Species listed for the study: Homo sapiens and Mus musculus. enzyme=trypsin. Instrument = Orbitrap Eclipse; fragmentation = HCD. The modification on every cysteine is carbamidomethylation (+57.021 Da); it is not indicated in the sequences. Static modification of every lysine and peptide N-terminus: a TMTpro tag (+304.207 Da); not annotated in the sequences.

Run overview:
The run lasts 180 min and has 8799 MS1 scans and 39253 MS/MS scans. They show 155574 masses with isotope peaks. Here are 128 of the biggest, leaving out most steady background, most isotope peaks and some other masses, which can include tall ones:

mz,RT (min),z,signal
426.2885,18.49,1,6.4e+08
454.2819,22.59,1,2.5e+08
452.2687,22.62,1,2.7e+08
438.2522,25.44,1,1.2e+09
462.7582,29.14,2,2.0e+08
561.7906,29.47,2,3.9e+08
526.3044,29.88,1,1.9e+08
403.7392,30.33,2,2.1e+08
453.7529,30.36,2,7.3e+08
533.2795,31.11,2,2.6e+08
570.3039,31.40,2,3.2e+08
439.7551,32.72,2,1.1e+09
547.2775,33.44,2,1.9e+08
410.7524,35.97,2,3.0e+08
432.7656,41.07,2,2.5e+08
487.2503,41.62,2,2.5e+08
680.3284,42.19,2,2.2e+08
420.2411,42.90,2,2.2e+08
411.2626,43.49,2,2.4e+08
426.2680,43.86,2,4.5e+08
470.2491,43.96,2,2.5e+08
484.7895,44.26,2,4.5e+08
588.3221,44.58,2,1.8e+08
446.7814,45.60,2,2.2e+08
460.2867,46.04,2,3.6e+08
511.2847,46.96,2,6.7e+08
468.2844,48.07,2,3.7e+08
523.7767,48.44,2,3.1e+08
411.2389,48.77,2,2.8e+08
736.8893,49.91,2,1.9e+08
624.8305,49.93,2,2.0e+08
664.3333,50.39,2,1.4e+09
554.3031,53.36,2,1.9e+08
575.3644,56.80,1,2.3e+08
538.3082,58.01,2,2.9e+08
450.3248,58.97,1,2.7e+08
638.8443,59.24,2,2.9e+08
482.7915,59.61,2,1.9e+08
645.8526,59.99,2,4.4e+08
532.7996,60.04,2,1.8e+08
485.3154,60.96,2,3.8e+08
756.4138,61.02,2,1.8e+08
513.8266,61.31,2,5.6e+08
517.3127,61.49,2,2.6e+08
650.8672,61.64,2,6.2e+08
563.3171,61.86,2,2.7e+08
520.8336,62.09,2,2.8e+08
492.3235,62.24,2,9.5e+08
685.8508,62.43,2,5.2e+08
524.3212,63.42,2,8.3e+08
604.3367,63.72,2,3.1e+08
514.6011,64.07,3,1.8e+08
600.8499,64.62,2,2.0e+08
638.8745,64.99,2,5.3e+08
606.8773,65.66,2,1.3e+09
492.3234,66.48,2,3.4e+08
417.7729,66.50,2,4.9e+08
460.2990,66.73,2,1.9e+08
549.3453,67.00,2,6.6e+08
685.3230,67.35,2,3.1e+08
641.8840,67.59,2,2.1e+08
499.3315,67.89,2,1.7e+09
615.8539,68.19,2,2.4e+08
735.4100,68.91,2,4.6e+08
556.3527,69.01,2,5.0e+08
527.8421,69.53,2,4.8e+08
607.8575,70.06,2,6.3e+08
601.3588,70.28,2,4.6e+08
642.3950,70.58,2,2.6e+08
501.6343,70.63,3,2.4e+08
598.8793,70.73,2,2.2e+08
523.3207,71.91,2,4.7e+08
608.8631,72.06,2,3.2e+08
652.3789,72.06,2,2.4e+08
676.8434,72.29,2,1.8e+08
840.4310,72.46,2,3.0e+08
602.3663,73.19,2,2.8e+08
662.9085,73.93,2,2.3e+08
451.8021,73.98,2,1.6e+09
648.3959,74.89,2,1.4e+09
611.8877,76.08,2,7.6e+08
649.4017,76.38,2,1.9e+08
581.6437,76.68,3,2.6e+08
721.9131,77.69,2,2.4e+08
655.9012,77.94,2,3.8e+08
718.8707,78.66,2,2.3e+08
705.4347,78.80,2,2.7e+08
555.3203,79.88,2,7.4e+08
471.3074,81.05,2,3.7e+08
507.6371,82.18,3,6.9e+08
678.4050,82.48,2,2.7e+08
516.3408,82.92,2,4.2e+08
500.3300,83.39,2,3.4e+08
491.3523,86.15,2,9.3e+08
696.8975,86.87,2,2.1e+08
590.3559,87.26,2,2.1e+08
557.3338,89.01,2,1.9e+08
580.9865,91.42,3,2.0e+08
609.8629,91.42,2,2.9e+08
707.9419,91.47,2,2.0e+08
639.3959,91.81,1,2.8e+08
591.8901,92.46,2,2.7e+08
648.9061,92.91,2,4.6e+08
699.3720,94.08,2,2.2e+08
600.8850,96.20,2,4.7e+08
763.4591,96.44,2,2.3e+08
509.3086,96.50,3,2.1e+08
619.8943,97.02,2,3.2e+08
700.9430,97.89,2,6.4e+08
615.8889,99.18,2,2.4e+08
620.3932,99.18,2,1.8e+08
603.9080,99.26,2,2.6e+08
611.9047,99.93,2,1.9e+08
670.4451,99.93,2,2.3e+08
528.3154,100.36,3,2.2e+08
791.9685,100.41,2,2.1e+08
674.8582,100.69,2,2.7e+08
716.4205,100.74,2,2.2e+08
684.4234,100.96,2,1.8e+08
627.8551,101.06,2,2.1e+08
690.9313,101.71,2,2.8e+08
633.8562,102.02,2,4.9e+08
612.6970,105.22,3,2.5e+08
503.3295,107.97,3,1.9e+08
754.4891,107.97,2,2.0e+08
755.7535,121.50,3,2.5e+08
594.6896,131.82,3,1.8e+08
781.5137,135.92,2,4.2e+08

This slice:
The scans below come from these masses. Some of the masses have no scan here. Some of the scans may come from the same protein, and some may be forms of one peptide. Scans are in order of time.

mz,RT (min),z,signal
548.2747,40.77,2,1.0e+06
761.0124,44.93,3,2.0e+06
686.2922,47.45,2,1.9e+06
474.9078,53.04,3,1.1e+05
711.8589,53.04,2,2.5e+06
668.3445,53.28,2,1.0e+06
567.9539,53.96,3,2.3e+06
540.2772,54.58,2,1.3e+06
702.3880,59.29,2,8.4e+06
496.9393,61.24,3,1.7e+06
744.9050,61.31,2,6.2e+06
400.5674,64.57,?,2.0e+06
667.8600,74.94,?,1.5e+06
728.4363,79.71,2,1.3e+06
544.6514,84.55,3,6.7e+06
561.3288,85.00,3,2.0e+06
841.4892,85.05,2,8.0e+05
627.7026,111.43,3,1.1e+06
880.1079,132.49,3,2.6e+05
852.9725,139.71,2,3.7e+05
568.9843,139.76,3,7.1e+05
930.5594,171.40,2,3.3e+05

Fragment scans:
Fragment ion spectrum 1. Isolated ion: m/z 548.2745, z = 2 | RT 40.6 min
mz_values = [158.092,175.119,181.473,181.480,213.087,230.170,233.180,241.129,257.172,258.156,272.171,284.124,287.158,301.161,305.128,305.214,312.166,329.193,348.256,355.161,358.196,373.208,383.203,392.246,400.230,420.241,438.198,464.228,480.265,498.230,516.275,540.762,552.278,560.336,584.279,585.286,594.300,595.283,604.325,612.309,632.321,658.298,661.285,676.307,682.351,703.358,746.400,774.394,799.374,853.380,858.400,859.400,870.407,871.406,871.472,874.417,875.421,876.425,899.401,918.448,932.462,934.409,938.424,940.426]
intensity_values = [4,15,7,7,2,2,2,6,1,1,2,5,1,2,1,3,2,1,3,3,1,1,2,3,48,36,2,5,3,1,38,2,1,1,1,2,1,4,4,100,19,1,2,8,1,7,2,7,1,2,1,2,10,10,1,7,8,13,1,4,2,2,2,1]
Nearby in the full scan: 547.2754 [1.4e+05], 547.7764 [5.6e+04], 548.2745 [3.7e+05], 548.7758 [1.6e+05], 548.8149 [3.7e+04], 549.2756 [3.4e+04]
Assignments:
ion	m/z
y(6)-CH4SO	612.309
y(4)-CH4SO	400.230
prec-CH4SO^2	516.275
b(1)	420.241
b(3)	632.321
y(1)	175.119
y(6)	676.307
b(5)	774.394
b(4)	703.358
y(4)	464.228
internal-PDA	284.124
a(3)	604.325
y(1)-NH3	158.092
a(1)	392.246
internal-PDAA	355.161
intact tag	305.214
a(5)	746.400
y(3)-CH4SO	329.193
y(6)-H2O	658.298
y(2)-NH3	305.128
y(2)-CH4SO	258.156
What it could be:
1) DPDAAM[Oxidation]R: almost certain
Source protein: SLIT-ROBO Rho GTPase-activating protein 3 (Srgap3, Q812A2)

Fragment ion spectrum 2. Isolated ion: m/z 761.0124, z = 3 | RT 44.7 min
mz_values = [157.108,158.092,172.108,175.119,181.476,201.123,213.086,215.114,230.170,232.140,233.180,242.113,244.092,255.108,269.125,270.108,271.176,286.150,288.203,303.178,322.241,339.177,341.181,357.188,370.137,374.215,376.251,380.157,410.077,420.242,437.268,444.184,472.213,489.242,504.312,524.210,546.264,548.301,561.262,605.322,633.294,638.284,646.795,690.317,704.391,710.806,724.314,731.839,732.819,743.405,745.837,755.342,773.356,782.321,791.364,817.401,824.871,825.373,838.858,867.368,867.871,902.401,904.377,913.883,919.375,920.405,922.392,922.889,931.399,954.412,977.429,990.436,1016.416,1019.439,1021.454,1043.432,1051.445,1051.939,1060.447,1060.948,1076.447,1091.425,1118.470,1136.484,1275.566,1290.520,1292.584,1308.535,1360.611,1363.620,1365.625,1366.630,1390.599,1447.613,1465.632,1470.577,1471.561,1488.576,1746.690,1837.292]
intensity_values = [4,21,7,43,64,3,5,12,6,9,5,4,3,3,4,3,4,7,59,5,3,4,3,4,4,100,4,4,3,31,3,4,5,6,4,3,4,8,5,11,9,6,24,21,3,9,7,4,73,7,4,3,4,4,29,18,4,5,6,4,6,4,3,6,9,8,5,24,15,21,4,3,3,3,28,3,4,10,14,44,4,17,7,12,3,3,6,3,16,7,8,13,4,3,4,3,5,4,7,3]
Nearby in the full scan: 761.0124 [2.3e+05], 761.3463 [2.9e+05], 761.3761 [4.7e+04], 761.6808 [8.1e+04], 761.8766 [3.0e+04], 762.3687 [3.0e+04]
Assignments:
ion	m/z
y(4)	374.215
y(15)^2	732.819
y(1)	175.119
b(1)	420.242
y(9)	791.364
y(11)	1021.454
y(13)^2	646.795
y(19)-NH3^2	922.889
b(16)^2	954.412
y(1)-NH3	158.092
y(8)	690.317
b(5)	817.401
y(19)^2	931.399
y(2)-NH3	215.114
y(12)	1136.484
b(3)	605.322
y(2)	232.140
y(7)	633.294
b(2)	548.301
y(10)	920.405
y(3)-NH3	286.150
y(12)-H2O	1118.470
y(18)^2 iso1	867.871
y(13)	1292.584
y(17)^2	838.858
y(13)-NH3^2	638.284
y(5)	489.242
y(3)	303.178
internal-PD	213.086
b(13)^2 iso1	825.373
y(5)-NH3	472.213
y(19)-H2O^2	922.392
y(6)	546.264
b(11)^2	745.837
b(13)^2	824.871
y(18)^2	867.368
internal-DGDR	444.184
y(4)-NH3	357.188
y(10)-H2O	902.401
y(9)-H2O	773.356
y(1)-H2O	157.108
internal-GPD	270.108
prec-NH3^3	755.342
y(13)-NH3	1275.566
internal-GDA	244.092
y(15)-NH3	1447.613
What it could be:
1) DQGPDGDRDTETGSGDAAGR: almost certain
Source protein: Anoctamin-8 (Ano8, Q6PB70)

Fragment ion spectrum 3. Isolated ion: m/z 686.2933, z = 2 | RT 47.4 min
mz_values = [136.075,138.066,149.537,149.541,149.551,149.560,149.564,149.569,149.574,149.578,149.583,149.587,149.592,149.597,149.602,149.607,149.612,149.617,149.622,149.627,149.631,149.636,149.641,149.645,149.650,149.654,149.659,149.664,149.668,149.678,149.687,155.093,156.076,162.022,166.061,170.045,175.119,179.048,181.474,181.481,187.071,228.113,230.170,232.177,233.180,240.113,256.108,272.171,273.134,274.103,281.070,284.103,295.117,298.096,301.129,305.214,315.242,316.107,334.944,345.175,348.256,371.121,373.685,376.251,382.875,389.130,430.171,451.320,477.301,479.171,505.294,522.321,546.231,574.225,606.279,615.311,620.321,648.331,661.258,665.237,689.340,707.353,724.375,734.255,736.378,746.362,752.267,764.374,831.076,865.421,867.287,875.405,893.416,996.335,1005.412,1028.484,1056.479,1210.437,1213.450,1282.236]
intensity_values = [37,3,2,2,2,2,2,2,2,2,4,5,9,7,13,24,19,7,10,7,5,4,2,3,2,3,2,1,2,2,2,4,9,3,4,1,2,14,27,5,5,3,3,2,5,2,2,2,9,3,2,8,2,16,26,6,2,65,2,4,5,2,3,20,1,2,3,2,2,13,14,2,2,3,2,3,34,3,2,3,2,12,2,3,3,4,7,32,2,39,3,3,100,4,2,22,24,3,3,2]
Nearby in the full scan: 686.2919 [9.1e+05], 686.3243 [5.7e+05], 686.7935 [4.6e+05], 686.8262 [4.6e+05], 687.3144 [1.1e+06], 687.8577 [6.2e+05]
Assignments:
ion	m/z
b(6)	893.416
y(2)	316.107
a(6)	865.421
imm Y	136.075
b(3)	620.321
b(5)	764.374
internal-YH	301.129
b(7)	1056.479
a(7)	1028.484
b(1)	376.251
y(2)-H2O	298.096
b(2)	505.294
y(1)	179.048
y(3)	479.171
b(4)	707.353
internal-YH-CO	273.134
y(6)	752.267
intact tag	305.214
internal-GE	187.071
a(1)	348.256
y(8)	996.335
b(5)-H2O	746.362
internal-EYH	430.171
b(6)-H2O	875.405
y(7)	867.287
internal-SGE	274.103
y(5)	665.237
a(5)	736.378
y(6)-H2O	734.255
a(2)	477.301
b(4)-H2O	689.340
internal-EDSG	389.130
What it could be:
1) AEDSGEYHC: almost certain
Source protein: Neuroplastin (Nptn, P97300)

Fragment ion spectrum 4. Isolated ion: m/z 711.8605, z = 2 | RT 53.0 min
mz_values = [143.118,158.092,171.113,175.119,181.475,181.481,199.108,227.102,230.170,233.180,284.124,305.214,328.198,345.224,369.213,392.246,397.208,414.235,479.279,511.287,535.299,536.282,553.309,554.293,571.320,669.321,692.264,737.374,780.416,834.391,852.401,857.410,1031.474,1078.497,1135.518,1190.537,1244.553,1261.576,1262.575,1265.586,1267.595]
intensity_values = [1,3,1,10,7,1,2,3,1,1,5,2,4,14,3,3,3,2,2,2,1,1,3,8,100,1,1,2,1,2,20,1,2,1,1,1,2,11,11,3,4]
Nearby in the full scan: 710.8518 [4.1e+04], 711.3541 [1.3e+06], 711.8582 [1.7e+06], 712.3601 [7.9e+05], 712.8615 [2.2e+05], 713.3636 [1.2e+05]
Assignments:
ion	m/z
y(5)	571.320
b(7)	852.401
y(3)	345.224
y(1)	175.119
y(5)-NH3	554.293
internal-PEG	284.124
y(3)-NH3	328.198
y(5)-H2O	553.309
b(1)	392.246
y(1)-NH3	158.092
internal-PE	227.102
internal-PEGL	397.208
b(2)	479.279
y(11)	1031.474
b(6)	737.374
b(7)-H2O	834.391
intact tag	305.214
internal-PE-CO	199.108
b(10)	1135.518
internal-GL-CO	143.118
y(9)	857.410
b(9)	1078.497
y(6)-NH3	669.321
internal-GL	171.113
What it could be:
1) SSSGGGDPEGLR: almost certain
Source protein: Monofunctional C1-tetrahydrofolate synthase, mitochondrial (Mthfd1l, Q3V3R1)

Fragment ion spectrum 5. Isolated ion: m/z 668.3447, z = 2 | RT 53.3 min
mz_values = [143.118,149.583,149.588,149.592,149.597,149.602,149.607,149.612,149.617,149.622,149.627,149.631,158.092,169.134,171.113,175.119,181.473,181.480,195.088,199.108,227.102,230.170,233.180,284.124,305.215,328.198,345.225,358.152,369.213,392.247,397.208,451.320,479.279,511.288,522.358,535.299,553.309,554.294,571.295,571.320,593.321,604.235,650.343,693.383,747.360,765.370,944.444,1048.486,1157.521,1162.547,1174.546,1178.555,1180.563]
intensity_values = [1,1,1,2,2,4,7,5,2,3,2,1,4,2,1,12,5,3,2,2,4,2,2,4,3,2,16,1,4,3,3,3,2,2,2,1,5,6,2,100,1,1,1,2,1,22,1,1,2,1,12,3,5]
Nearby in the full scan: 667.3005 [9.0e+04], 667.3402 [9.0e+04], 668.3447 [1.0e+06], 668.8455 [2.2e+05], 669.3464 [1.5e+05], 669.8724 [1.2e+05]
Relative to scan 4, the neutral mass is about 87.03 Da lighter. The peaks in common include that scan's b(1), b(2), y(1), y(3) and y(5). Shifted by that mass: that scan's b(6) to 650.343 (b(5) here), b(7) to 765.370 (b(6) here), b(10) to 1048.486 (b(9) here), y(11) to 944.444 (y(10) here).
Assignments:
ion	m/z
y(5)	571.320
b(6)	765.370
y(3)	345.225
y(1)	175.119
y(5)-NH3	554.294
y(5)-H2O	553.309
internal-PEG	284.124
y(1)-NH3	158.092
internal-PE	227.102
b(1)	392.247
intact tag	305.215
internal-PEGL	397.208
y(3)-NH3	328.198
internal-PE-CO	199.108
b(2)	479.279
b(6)-H2O	747.360
internal-GL-CO	143.118
b(9)	1048.486
b(4)	593.321
b(5)	650.343
y(10)	944.444
internal-GL	171.113
What it could be:
1) SSGGGDPEGLR: almost certain
Source protein: Monofunctional C1-tetrahydrofolate synthase, mitochondrial (Mthfd1l, Q3V3R1)

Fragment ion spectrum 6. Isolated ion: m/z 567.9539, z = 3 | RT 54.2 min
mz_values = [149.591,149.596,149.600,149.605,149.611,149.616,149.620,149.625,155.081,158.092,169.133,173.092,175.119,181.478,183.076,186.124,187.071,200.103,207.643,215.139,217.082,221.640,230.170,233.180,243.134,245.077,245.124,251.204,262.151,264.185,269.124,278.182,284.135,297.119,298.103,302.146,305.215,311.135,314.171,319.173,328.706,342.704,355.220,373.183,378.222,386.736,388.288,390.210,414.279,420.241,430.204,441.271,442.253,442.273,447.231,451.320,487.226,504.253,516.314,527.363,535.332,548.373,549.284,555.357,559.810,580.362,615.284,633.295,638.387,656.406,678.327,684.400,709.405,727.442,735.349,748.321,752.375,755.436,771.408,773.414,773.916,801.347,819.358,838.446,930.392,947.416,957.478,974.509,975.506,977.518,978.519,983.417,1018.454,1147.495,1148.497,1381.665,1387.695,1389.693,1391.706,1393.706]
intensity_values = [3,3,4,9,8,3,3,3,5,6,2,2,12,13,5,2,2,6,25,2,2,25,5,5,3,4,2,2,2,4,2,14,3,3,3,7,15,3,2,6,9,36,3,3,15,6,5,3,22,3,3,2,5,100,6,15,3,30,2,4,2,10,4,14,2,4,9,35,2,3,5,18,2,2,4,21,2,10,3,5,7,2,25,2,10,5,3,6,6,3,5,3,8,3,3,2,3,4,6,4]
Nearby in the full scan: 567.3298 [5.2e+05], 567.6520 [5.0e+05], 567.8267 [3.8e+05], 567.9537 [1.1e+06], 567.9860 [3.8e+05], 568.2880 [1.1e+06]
Assignments:
ion	m/z
b(1)	442.273
b(3)^2	342.704
y(7)	633.295
y(6)	504.253
b(1)^2	221.640
y(9)	819.358
a(1)	414.279
y(8)	748.321
b(3)	684.400
b(4)^2	378.222
intact tag	305.215
b(2)	555.357
b(2)^2	278.182
y(1)	175.119
b(4)	755.436
y(10)-NH3	930.392
y(7)-H2O	615.284
y(11)	1018.454
y(3)-NH3	302.146
y(5)	447.231
y(1)-NH3	158.092
internal-AQ	200.103
y(3)	319.173
y(10)	947.416
b(5)^2	442.253
a(2)	527.363
internal-DE	245.077
y(12) iso1	1148.497
y(4)	390.210
internal-LE	243.134
y(4)-NH3	373.183
y(12)	1147.495
y(6)-NH3	487.226
a(3)	656.406
y(5)-NH3	430.204
y(2)-NH3	245.124
a(4)	727.442
internal-LE-CO	215.139
internal-AD	187.071
internal-LEA	314.171
y(9)-H2O	801.347
internal-DE-CO	217.082
y(2)	262.151
What it could be:
1) HLEAQADEGGAGSR: almost certain
Source protein: Anoctamin-8 (Ano8, Q6PB70)

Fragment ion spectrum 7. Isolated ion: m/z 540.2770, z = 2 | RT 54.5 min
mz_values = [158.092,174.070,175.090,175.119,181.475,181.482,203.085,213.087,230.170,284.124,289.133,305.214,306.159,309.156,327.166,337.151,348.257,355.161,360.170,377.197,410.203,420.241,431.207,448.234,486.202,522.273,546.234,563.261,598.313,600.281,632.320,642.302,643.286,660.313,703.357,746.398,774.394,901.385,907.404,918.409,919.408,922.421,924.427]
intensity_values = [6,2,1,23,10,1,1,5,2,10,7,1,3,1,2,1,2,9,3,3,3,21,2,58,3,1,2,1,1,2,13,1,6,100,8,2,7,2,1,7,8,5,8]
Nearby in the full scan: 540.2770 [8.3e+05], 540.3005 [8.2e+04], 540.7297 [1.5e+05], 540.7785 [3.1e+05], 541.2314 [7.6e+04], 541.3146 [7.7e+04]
Compared with scan 1, this peptide measures about 15.99 Da lighter. Recurring here: that scan's b(1), b(3), b(4), b(5) and y(1). Shifted by that mass: scan 1's y(4) to 448.234, y(6) to 660.313.
Assignments:
ion	m/z
y(6)	660.313
y(4)	448.234
y(1)	175.119
b(1)	420.241
b(3)	632.320
internal-PDA	284.124
internal-PDAA	355.161
b(4)	703.357
b(5)	774.394
y(2)-NH3	289.133
y(6)-NH3	643.286
y(1)-NH3	158.092
internal-PD	213.087
internal-PDAAM	486.202
y(3)	377.197
y(3)-NH3	360.170
y(2)	306.159
y(5)-NH3	546.234
y(4)-NH3	431.207
a(5)	746.398
y(6)-H2O	642.302
intact tag	305.214
internal-AM-CO	175.090
internal-AM	203.085
y(5)	563.261
What it could be:
1) DPDAAMR: almost certain
Source protein: SLIT-ROBO Rho GTPase-activating protein 3 (Srgap3, Q812A2)

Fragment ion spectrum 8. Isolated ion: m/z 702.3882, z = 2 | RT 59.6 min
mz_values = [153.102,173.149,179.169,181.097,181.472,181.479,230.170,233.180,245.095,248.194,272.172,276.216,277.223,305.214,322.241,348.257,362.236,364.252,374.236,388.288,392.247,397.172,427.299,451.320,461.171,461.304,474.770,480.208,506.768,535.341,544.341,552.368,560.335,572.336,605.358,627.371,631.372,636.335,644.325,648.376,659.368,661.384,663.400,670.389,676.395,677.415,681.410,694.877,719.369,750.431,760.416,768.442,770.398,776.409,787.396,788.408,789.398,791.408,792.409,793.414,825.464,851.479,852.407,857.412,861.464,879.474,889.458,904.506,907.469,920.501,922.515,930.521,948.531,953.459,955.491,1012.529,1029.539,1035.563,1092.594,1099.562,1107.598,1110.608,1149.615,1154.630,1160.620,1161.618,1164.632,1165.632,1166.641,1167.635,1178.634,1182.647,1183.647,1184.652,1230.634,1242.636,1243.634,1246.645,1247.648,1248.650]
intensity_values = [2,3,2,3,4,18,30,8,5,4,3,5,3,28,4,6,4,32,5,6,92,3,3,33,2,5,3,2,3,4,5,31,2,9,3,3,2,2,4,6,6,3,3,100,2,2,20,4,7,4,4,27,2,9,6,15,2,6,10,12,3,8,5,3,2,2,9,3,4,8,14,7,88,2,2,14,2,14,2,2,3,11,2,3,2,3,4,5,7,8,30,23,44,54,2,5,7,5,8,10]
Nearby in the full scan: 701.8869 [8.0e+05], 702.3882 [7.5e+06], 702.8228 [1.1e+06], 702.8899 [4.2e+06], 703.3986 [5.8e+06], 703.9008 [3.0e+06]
Assignments:
ion	m/z
prec-CH4SO^2	670.389
b(1)	392.247
y(6)-CH4SO	948.531
y(1)	451.320
a(1)	364.252
y(2)	552.368
intact tag	305.214
y(4)	768.442
y(3)	681.410
b(5)-CH4SO	788.408
y(6)	1012.529
b(3)-CH4SO	572.336
b(6)-CH4SO	889.458
y(5)-CH4SO	851.479
b(4)-CH4SO	659.368
a(2)	461.304
b(5)	852.407
y(2)-NH3	535.341
y(4)-H2O	750.431
y(6)-CH4SO^2	474.770
y(3)-H2O	663.400
y(6)^2	506.768
b(3)	636.335
internal-PM[Oxidation]SE	461.171
b(6)	953.459
What it could be:
1) SPM[Oxidation]SETK: almost certain
Source protein: Neuroplastin (Nptn, P97300)

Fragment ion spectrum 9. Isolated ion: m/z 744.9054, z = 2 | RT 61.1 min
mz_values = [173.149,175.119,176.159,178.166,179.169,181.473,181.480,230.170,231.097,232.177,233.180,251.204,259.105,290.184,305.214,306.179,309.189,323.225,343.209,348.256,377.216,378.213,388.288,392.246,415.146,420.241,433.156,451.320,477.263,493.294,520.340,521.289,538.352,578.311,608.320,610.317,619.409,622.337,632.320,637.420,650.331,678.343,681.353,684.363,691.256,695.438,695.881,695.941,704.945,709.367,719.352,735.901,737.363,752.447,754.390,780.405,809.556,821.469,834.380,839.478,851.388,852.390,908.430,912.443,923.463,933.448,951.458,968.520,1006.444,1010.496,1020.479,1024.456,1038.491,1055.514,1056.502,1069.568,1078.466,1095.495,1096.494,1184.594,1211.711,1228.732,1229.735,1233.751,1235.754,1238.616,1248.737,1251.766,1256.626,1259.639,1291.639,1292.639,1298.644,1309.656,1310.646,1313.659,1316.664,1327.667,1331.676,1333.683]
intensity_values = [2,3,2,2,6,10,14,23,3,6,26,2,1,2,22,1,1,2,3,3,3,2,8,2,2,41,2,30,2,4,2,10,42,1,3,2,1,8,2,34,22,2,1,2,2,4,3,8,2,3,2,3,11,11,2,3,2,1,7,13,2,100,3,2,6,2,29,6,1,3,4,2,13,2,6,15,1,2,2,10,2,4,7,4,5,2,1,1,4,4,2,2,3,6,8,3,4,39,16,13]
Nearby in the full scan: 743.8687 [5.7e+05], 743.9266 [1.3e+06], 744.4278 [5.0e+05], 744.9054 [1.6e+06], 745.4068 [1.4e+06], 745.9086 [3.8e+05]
Assignments:
ion	m/z
b(5)	852.390
y(2)	538.352
b(1)	420.241
y(3)	637.420
y(1)	451.320
b(6)	951.458
b(3)	650.331
intact tag	305.214
y(7)	1069.568
y(5)	839.478
b(7)	1038.491
b(4)	737.363
y(4)	752.447
b(2)	521.289
a(3)	622.337
b(5)-H2O	834.380
a(6)	923.463
y(6)	968.520
b(7)-H2O	1020.479
a(2)	493.294
a(4)	709.367
a(7)	1010.496
internal-TE	231.097
prec-H2O^2	735.901
internal-TESD	433.156
b(4)-H2O	719.352
b(6)-H2O	933.448
y(2)-H2O	520.340
b(3)-H2O	632.320
a(1)	392.246
y(3)-H2O	619.409
y(5)-H2O	821.469
What it could be:
1) DTESDVSK: almost certain
Source protein: Kinectin (Ktn1, Q61595)

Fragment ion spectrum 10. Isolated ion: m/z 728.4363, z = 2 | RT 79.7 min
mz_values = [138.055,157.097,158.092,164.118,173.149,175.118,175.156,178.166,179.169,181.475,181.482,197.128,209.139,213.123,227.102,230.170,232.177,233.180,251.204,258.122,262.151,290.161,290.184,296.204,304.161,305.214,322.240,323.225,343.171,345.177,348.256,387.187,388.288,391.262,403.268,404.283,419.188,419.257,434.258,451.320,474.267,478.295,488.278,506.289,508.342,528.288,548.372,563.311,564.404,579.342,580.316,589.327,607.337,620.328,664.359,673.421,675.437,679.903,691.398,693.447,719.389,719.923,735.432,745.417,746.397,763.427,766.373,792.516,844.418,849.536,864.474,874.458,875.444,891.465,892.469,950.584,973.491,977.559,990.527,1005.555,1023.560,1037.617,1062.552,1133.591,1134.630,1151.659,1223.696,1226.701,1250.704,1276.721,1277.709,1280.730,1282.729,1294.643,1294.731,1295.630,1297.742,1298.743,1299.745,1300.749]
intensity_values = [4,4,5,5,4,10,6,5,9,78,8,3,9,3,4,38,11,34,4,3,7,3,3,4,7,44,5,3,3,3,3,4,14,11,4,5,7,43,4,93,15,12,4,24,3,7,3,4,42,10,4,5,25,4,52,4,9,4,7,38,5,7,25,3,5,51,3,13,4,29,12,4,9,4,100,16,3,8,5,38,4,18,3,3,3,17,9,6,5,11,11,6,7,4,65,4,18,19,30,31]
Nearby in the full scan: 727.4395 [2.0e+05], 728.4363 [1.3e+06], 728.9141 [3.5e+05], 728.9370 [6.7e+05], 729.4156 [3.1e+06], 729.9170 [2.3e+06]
Assignments:
ion	m/z
b(6)	892.469
y(1)	451.320
b(4)	664.359
b(5)	763.427
intact tag	305.214
b(1)	419.257
y(2)	564.404
y(3)	693.447
b(7)	1005.555
y(5)	849.536
b(3)	607.337
a(5)	735.432
b(2)	506.289
y(7)	1037.617
y(6)	950.584
y(4)	792.516
a(2)	478.295
a(6)	864.474
a(1)	391.262
a(3)	579.342
b(6)-NH3	875.444
y(3)-H2O	675.437
a(7)	977.559
prec-NH3^2	719.923
b(5)-NH3	746.397
b(3)-H2O	589.327
b(6)-H2O	874.458
b(2)-H2O	488.278
internal-TGVE	387.187
internal-GV	157.097
internal-STGV	345.177
b(5)-H2O	745.417
What it could be:
1) NSTGVEIK: almost certain
Source protein: CCR4-NOT transcription complex subunit 11 (Cnot11, Q9CWN7)

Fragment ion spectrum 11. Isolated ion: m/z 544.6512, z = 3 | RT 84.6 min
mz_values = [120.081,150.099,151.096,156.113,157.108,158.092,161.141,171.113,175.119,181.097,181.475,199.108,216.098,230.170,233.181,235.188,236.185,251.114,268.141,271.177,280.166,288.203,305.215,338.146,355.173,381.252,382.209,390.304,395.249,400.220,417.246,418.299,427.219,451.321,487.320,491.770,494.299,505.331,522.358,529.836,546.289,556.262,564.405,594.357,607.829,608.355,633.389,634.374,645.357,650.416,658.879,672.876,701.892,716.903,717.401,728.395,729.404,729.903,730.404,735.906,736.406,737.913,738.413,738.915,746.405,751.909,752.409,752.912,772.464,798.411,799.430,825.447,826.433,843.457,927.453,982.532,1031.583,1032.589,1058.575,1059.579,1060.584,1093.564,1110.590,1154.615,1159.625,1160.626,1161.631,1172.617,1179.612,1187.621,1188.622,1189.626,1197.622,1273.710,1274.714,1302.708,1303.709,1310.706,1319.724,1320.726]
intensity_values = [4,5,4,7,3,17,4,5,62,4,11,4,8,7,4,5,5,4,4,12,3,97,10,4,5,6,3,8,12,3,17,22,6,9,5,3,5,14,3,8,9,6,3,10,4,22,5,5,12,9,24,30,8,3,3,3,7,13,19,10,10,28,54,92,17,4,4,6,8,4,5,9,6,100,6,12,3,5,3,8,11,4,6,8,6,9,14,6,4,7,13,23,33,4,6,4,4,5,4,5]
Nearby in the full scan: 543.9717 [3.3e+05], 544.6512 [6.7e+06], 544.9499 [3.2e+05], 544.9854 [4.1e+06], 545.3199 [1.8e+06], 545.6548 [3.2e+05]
Assignments:
ion	m/z
y(7)	843.457
y(2)	288.203
y(1)	175.119
y(10)-NH3	1197.622
b(9)^2	672.876
b(1)	418.299
b(8)^2	608.355
y(6)	746.405
y(3)	417.246
y(1)-NH3	158.092
b(2)	505.331
y(5)	645.357
b(4)^2	395.249
y(2)-NH3	271.177
y(8)-NH3	982.532
intact tag	305.215
y(4)	546.289
y(7)-H2O	825.447
internal-SQ	216.098
b(4)-NH3	772.464
a(1)	390.304
internal-PTVEE	556.262
y(7)-NH3	826.433
y(9)-NH3	1110.590
internal-PTVE	427.219
b(2)-H2O	487.320
b(3)	633.389
b(6)^2	494.299
internal-PT-CO	171.113
y(10)^2	607.829
internal-PT	199.108
internal-PT-H2O	181.097
y(1)-H2O	157.108
y(8)-NH3^2	491.770
y(6)-H2O	728.395
y(3)-NH3	400.220
What it could be:
1) LSQRPTVEELR: almost certain
Source protein: Phosphatase and actin regulator 1 (Phactr1, Q2M3X8)

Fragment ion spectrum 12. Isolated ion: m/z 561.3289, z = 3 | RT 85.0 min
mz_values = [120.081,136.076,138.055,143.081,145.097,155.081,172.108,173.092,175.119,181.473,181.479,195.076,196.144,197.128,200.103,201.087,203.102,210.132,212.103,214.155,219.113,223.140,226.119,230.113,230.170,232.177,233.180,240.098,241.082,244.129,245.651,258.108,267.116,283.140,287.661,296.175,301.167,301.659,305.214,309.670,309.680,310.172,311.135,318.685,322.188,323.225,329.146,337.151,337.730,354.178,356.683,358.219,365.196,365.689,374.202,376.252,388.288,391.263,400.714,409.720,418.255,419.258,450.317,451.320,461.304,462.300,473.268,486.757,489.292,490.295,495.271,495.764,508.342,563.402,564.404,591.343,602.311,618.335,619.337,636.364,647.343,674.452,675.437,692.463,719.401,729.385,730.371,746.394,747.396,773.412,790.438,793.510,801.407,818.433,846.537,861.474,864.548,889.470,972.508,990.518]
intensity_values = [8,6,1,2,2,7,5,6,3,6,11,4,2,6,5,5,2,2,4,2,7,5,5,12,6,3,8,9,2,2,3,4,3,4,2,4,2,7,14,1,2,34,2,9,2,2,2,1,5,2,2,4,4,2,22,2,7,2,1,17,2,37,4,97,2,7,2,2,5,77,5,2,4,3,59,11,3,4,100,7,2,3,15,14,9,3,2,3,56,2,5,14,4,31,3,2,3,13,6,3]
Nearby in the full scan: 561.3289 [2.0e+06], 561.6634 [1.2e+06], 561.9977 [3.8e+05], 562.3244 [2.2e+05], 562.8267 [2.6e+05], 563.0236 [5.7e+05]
Assignments:
ion	m/z
b(3)	619.337
y(1)	451.320
b(2)	490.295
y(2)	564.404
b(4)	747.396
b(1)	419.258
b(5)	818.433
y(3)-NH3	675.437
intact tag	305.214
y(3)	692.463
y(4)	793.510
b(6)	889.470
internal-TQ	230.113
a(3)	591.343
a(4)	719.401
internal-EQ-H2O	240.098
a(2)	462.300
internal-AT-H2O	155.081
b(7)-H2O	972.508
internal-AT	173.092
internal-AE	201.087
a(5)	790.438
internal-AAT-H2O	226.119
internal-QA	200.103
internal-QA-CO	172.108
internal-EQ	258.108
internal-TQ-H2O	212.103
b(5)-NH3	801.407
y(3)-H2O	674.452
b(4)-H2O	729.385
y(5)	864.548
b(3)-NH3	602.311
y(5)-H2O	846.537
b(7)	990.518
a(1)	391.263
internal-AEQ	329.146
b(2)-NH3	473.268
internal-AAT	244.129
internal-AEQ-H2O	311.135
b(4)-NH3	730.371
internal-AA	143.081
internal-AT-CO	145.097
a(6)	861.474
What it could be:
1) NAEQAATQLK: almost certain
Source protein: Kinectin (Ktn1, Q61595)

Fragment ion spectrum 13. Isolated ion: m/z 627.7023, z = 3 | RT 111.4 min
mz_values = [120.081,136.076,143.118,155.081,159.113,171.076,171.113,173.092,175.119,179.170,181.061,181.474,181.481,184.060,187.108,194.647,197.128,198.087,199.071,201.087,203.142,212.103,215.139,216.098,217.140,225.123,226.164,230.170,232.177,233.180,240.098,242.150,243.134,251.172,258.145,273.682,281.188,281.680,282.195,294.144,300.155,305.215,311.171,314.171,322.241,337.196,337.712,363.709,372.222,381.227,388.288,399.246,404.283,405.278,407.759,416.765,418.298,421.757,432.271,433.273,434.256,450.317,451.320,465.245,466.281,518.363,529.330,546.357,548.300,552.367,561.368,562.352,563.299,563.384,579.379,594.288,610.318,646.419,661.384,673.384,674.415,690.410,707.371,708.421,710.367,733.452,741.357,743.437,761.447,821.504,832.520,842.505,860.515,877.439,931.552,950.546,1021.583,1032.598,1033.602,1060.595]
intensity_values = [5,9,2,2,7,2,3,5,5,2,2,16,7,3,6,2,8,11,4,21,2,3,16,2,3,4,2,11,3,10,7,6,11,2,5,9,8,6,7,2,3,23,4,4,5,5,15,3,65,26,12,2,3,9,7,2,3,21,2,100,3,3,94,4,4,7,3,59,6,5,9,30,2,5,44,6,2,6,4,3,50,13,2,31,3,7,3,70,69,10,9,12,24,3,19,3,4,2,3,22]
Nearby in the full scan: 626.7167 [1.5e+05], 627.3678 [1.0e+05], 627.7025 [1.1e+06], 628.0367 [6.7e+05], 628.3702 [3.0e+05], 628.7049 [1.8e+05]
Assignments:
ion	m/z
b(1)	433.273
y(1)	451.320
b(4)-H2O	743.437
b(4)	761.447
b(2)	546.357
b(3)	674.415
y(2)	579.379
y(3)	708.421
y(2)-NH3	562.352
b(5)	860.515
intact tag	305.215
b(7)	1060.595
internal-AE	201.087
b(6)	931.552
internal-EL-CO	215.139
y(3)-H2O	690.410
b(5)-H2O	842.505
internal-EL	243.134
internal-QS-H2O	198.087
y(4)	821.504
a(1)	405.278
a(5)	832.520
y(2)-H2O	561.368
internal-SV-CO	159.113
a(2)	518.363
a(4)	733.452
internal-SV	187.108
a(3)	646.419
y(2)-NH3^2	281.680
internal-LQ	242.150
internal-SVA	258.145
internal-AE-CO	173.092
internal-EL-H2O	225.123
y(6)	1021.583
internal-AEL	314.171
y(5)	950.546
internal-VA	171.113
b(2)-NH3	529.330
internal-VAE	300.155
a(7) iso1	1033.602
y(1)^2	226.164
internal-VA-CO	143.118
internal-QS	216.098
a(7)	1032.598
What it could be:
1) QLQSVAELEQK: almost certain
Source protein: HECT domain E3 ubiquitin protein ligase 4 (Hectd4, E9Q2E4)

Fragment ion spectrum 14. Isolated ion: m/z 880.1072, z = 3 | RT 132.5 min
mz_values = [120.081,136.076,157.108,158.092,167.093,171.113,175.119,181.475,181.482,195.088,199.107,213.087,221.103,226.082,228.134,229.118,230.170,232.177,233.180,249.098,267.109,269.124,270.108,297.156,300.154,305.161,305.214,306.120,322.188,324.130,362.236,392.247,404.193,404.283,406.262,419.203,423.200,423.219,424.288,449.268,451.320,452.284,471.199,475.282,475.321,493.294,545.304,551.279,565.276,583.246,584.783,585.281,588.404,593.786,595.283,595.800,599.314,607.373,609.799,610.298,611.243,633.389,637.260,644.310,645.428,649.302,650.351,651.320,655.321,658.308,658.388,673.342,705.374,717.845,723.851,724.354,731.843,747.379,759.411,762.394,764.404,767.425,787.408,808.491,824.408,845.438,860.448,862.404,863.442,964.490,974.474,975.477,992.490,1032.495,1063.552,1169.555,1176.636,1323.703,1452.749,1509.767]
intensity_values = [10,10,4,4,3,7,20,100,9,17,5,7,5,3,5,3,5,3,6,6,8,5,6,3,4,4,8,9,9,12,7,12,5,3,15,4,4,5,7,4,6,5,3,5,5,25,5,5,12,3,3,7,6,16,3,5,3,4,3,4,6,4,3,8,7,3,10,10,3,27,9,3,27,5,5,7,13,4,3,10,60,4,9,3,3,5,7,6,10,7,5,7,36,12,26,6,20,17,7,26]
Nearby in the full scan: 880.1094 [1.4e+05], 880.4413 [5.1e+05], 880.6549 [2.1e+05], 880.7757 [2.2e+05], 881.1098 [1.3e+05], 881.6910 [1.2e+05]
Assignments:
ion	m/z
y(7)	764.404
b(7)	992.490
b(10)^2	658.308
b(4)	705.374
y(14)	1509.767
y(10)	1063.552
b(2)	493.294
y(11)	1176.636
y(1)	175.119
y(12)	1323.703
internal-HG	195.088
b(9)^2	593.786
b(11)^2	731.843
b(8)^2	565.276
internal-EHG	324.130
b(1)	392.247
imm F	120.081
b(6)	863.442
y(6)	651.320
b(5)	762.394
internal-EHG-H2O	306.120
y(2)	322.188
intact tag	305.214
internal-EH	267.109
a(7)	964.490
internal-PD	213.087
internal-LG	171.113
y(13)	1452.749
internal-EH-H2O	249.098
internal-PDG	270.108
y(8)-NH3	862.404
b(2)-H2O	475.282
b(6)-H2O	845.438
internal-TP	199.107
internal-LGG	228.134
b(7)-H2O	974.474
y(3)-NH3	419.203
y(1)-NH3	158.092
y(7)-NH3	747.379
y(2)-NH3	305.161
internal-ALD	300.154
y(1)-H2O	157.108
internal-PDGTEH	637.260
internal-HGEF	471.199
internal-LD	229.118
b(10)-H2O^2	649.302
b(9)-H2O^2	584.783
internal-HG-CO	167.093
What it could be:
1) STPDGTEHGEFLALDLGGTNFR: almost certain
Source protein: Hexokinase-2 (Hk2, O08528)

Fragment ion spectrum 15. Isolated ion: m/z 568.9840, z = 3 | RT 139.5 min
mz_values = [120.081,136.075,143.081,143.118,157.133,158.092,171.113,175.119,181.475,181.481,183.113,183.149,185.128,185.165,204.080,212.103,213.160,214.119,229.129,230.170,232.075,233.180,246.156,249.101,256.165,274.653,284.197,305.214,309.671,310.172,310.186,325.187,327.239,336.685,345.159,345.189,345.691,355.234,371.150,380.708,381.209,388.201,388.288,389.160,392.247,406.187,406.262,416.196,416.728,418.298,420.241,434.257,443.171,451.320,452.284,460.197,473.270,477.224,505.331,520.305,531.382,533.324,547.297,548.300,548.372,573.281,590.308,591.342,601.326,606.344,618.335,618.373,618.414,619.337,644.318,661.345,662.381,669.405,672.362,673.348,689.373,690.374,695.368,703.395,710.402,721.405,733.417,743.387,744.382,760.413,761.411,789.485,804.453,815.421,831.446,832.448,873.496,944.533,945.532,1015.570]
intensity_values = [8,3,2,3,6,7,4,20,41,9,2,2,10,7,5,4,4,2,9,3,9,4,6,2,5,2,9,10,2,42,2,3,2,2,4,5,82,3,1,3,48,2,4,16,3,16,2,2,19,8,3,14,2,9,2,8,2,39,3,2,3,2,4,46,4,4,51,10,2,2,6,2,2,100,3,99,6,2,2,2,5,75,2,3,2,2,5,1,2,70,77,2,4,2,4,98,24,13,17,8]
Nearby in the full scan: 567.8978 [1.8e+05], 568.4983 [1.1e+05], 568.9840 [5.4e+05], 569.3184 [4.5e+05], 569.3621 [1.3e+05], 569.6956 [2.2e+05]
Assignments:
ion	m/z
b(3)	619.337
y(6)	661.345
b(6)	832.448
b(5)	761.411
b(4)	690.374
y(7)	760.413
y(5)	590.308
b(2)	548.300
y(4)	477.224
y(8)	873.496
y(1)	175.119
b(7)	945.532
y(3)-NH3	389.160
y(3)	406.187
b(1)	434.257
y(9)	944.533
intact tag	305.214
internal-AL	185.128
a(3)	591.342
internal-AC	232.075
internal-ALV	284.197
y(2)-NH3	229.129
y(4)-NH3	460.197
y(10)	1015.570
internal-LV-CO	185.165
y(1)-NH3	158.092
y(2)	246.156
internal-AL-CO	157.133
a(4)	662.381
internal-AC-CO	204.080
internal-AAL	256.165
a(5)	733.417
internal-LV	213.160
internal-LAC	345.159
internal-VA	171.113
a(6)	804.453
y(5)-NH3	573.281
y(6)-NH3	644.318
internal-AALV	355.234
internal-VA-CO	143.118
y(7)^2	380.708
internal-AA	143.081
b(3)-H2O	601.326
internal-ALAC	416.196
a(1)	406.262
b(4)-NH3	673.348
internal-AAA	214.119
a(2)	520.305
b(5)-NH3	744.382
b(6)-NH3	815.421
b(4)-H2O	672.362
What it could be:
1) ENAAAALVALACAR: almost certain
Source protein: HECT domain E3 ubiquitin protein ligase 4 (Hectd4, E9Q2E4)

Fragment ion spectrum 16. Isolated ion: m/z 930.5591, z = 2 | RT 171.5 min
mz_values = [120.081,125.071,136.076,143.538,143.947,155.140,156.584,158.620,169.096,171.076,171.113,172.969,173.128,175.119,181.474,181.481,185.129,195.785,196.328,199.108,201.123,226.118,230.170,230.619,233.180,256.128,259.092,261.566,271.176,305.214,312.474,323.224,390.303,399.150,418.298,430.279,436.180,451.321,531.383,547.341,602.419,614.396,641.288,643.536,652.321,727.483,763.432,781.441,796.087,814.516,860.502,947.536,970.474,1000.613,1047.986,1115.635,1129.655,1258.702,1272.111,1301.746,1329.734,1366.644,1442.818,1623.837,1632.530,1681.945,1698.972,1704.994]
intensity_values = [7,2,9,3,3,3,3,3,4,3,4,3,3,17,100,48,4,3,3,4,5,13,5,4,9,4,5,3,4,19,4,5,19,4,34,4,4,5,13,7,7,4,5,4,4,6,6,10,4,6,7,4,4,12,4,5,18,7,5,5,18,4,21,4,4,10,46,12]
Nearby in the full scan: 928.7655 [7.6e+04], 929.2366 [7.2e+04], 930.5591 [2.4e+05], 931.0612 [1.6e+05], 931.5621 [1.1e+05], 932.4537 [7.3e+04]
Assignments:
ion	m/z
b(1)	418.298
y(14)	1442.818
intact tag	305.214
a(1)	390.303
y(11)	1129.655
y(13)	1329.734
y(1)	175.119
b(2)	531.383
y(10)	1000.613
b(5)	860.502
y(12)	1258.702
b(3)	602.419
y(8)	814.516
y(7)	727.483
b(8)-H2O	1115.635
b(6)	947.536
y(4)	430.279
y(6)	614.396
y(2)-NH3	271.176
What it could be:
1) LIAEESVSLLAAALR: almost certain
Source protein: Monofunctional C1-tetrahydrofolate synthase, mitochondrial (Mthfd1l, Q3V3R1)

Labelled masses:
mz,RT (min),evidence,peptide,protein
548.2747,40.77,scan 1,DPDAAM[Oxidation]R,Srgap3
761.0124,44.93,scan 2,DQGPDGDRDTETGSGDAAGR,Ano8
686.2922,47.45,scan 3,AEDSGEYHC,Nptn
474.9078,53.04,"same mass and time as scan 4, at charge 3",SSSGGGDPEGLR,Mthfd1l
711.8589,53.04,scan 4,SSSGGGDPEGLR,Mthfd1l
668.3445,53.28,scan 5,SSGGGDPEGLR,Mthfd1l
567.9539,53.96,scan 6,HLEAQADEGGAGSR,Ano8
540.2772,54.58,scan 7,DPDAAMR,Srgap3
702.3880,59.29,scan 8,SPM[Oxidation]SETK,Nptn
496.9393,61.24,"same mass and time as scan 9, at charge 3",DTESDVSK,Ktn1
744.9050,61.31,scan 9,DTESDVSK,Ktn1
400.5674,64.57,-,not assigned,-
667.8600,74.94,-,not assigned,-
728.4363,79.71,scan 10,NSTGVEIK,Cnot11
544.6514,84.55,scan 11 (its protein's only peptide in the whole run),LSQRPTVEELR,Phactr1 (rests on one peptide)
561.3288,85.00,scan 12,NAEQAATQLK,Ktn1
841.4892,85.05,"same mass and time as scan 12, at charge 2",NAEQAATQLK,Ktn1
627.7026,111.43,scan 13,QLQSVAELEQK,Hectd4
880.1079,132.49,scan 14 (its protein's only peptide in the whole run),STPDGTEHGEFLALDLGGTNFR,Hk2 (rests on one peptide)
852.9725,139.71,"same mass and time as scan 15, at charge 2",ENAAAALVALACAR,Hectd4
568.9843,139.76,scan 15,ENAAAALVALACAR,Hectd4
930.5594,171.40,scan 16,LIAEESVSLLAAALR,Mthfd1l

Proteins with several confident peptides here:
- Scans 2 and 6: 2 peptides of Anoctamin-8 (Ano8, Q6PB70). These scans cover residues 526-539 and 684-703 of its 1060 residues.
- Scans 3 and 8: 2 peptides of Neuroplastin (Nptn, P97300). These scans cover residues 36-42 and 209-217 of its 397 residues.
- Scans 4, 5 and 16: 3 peptides of Monofunctional C1-tetrahydrofolate synthase, mitochondrial (Mthfd1l, Q3V3R1). These scans cover residues 36-47 and 311-325 of its 977 residues.
- Scans 9 and 12: 2 peptides of Kinectin (Ktn1, Q61595). These scans cover residues 481-490 and 931-938 of its 1327 residues.
- Scans 13 and 15: 2 peptides of HECT domain E3 ubiquitin protein ligase 4 (Hectd4, E9Q2E4). These scans cover residues 222-235 and 1380-1390 of its 4418 residues.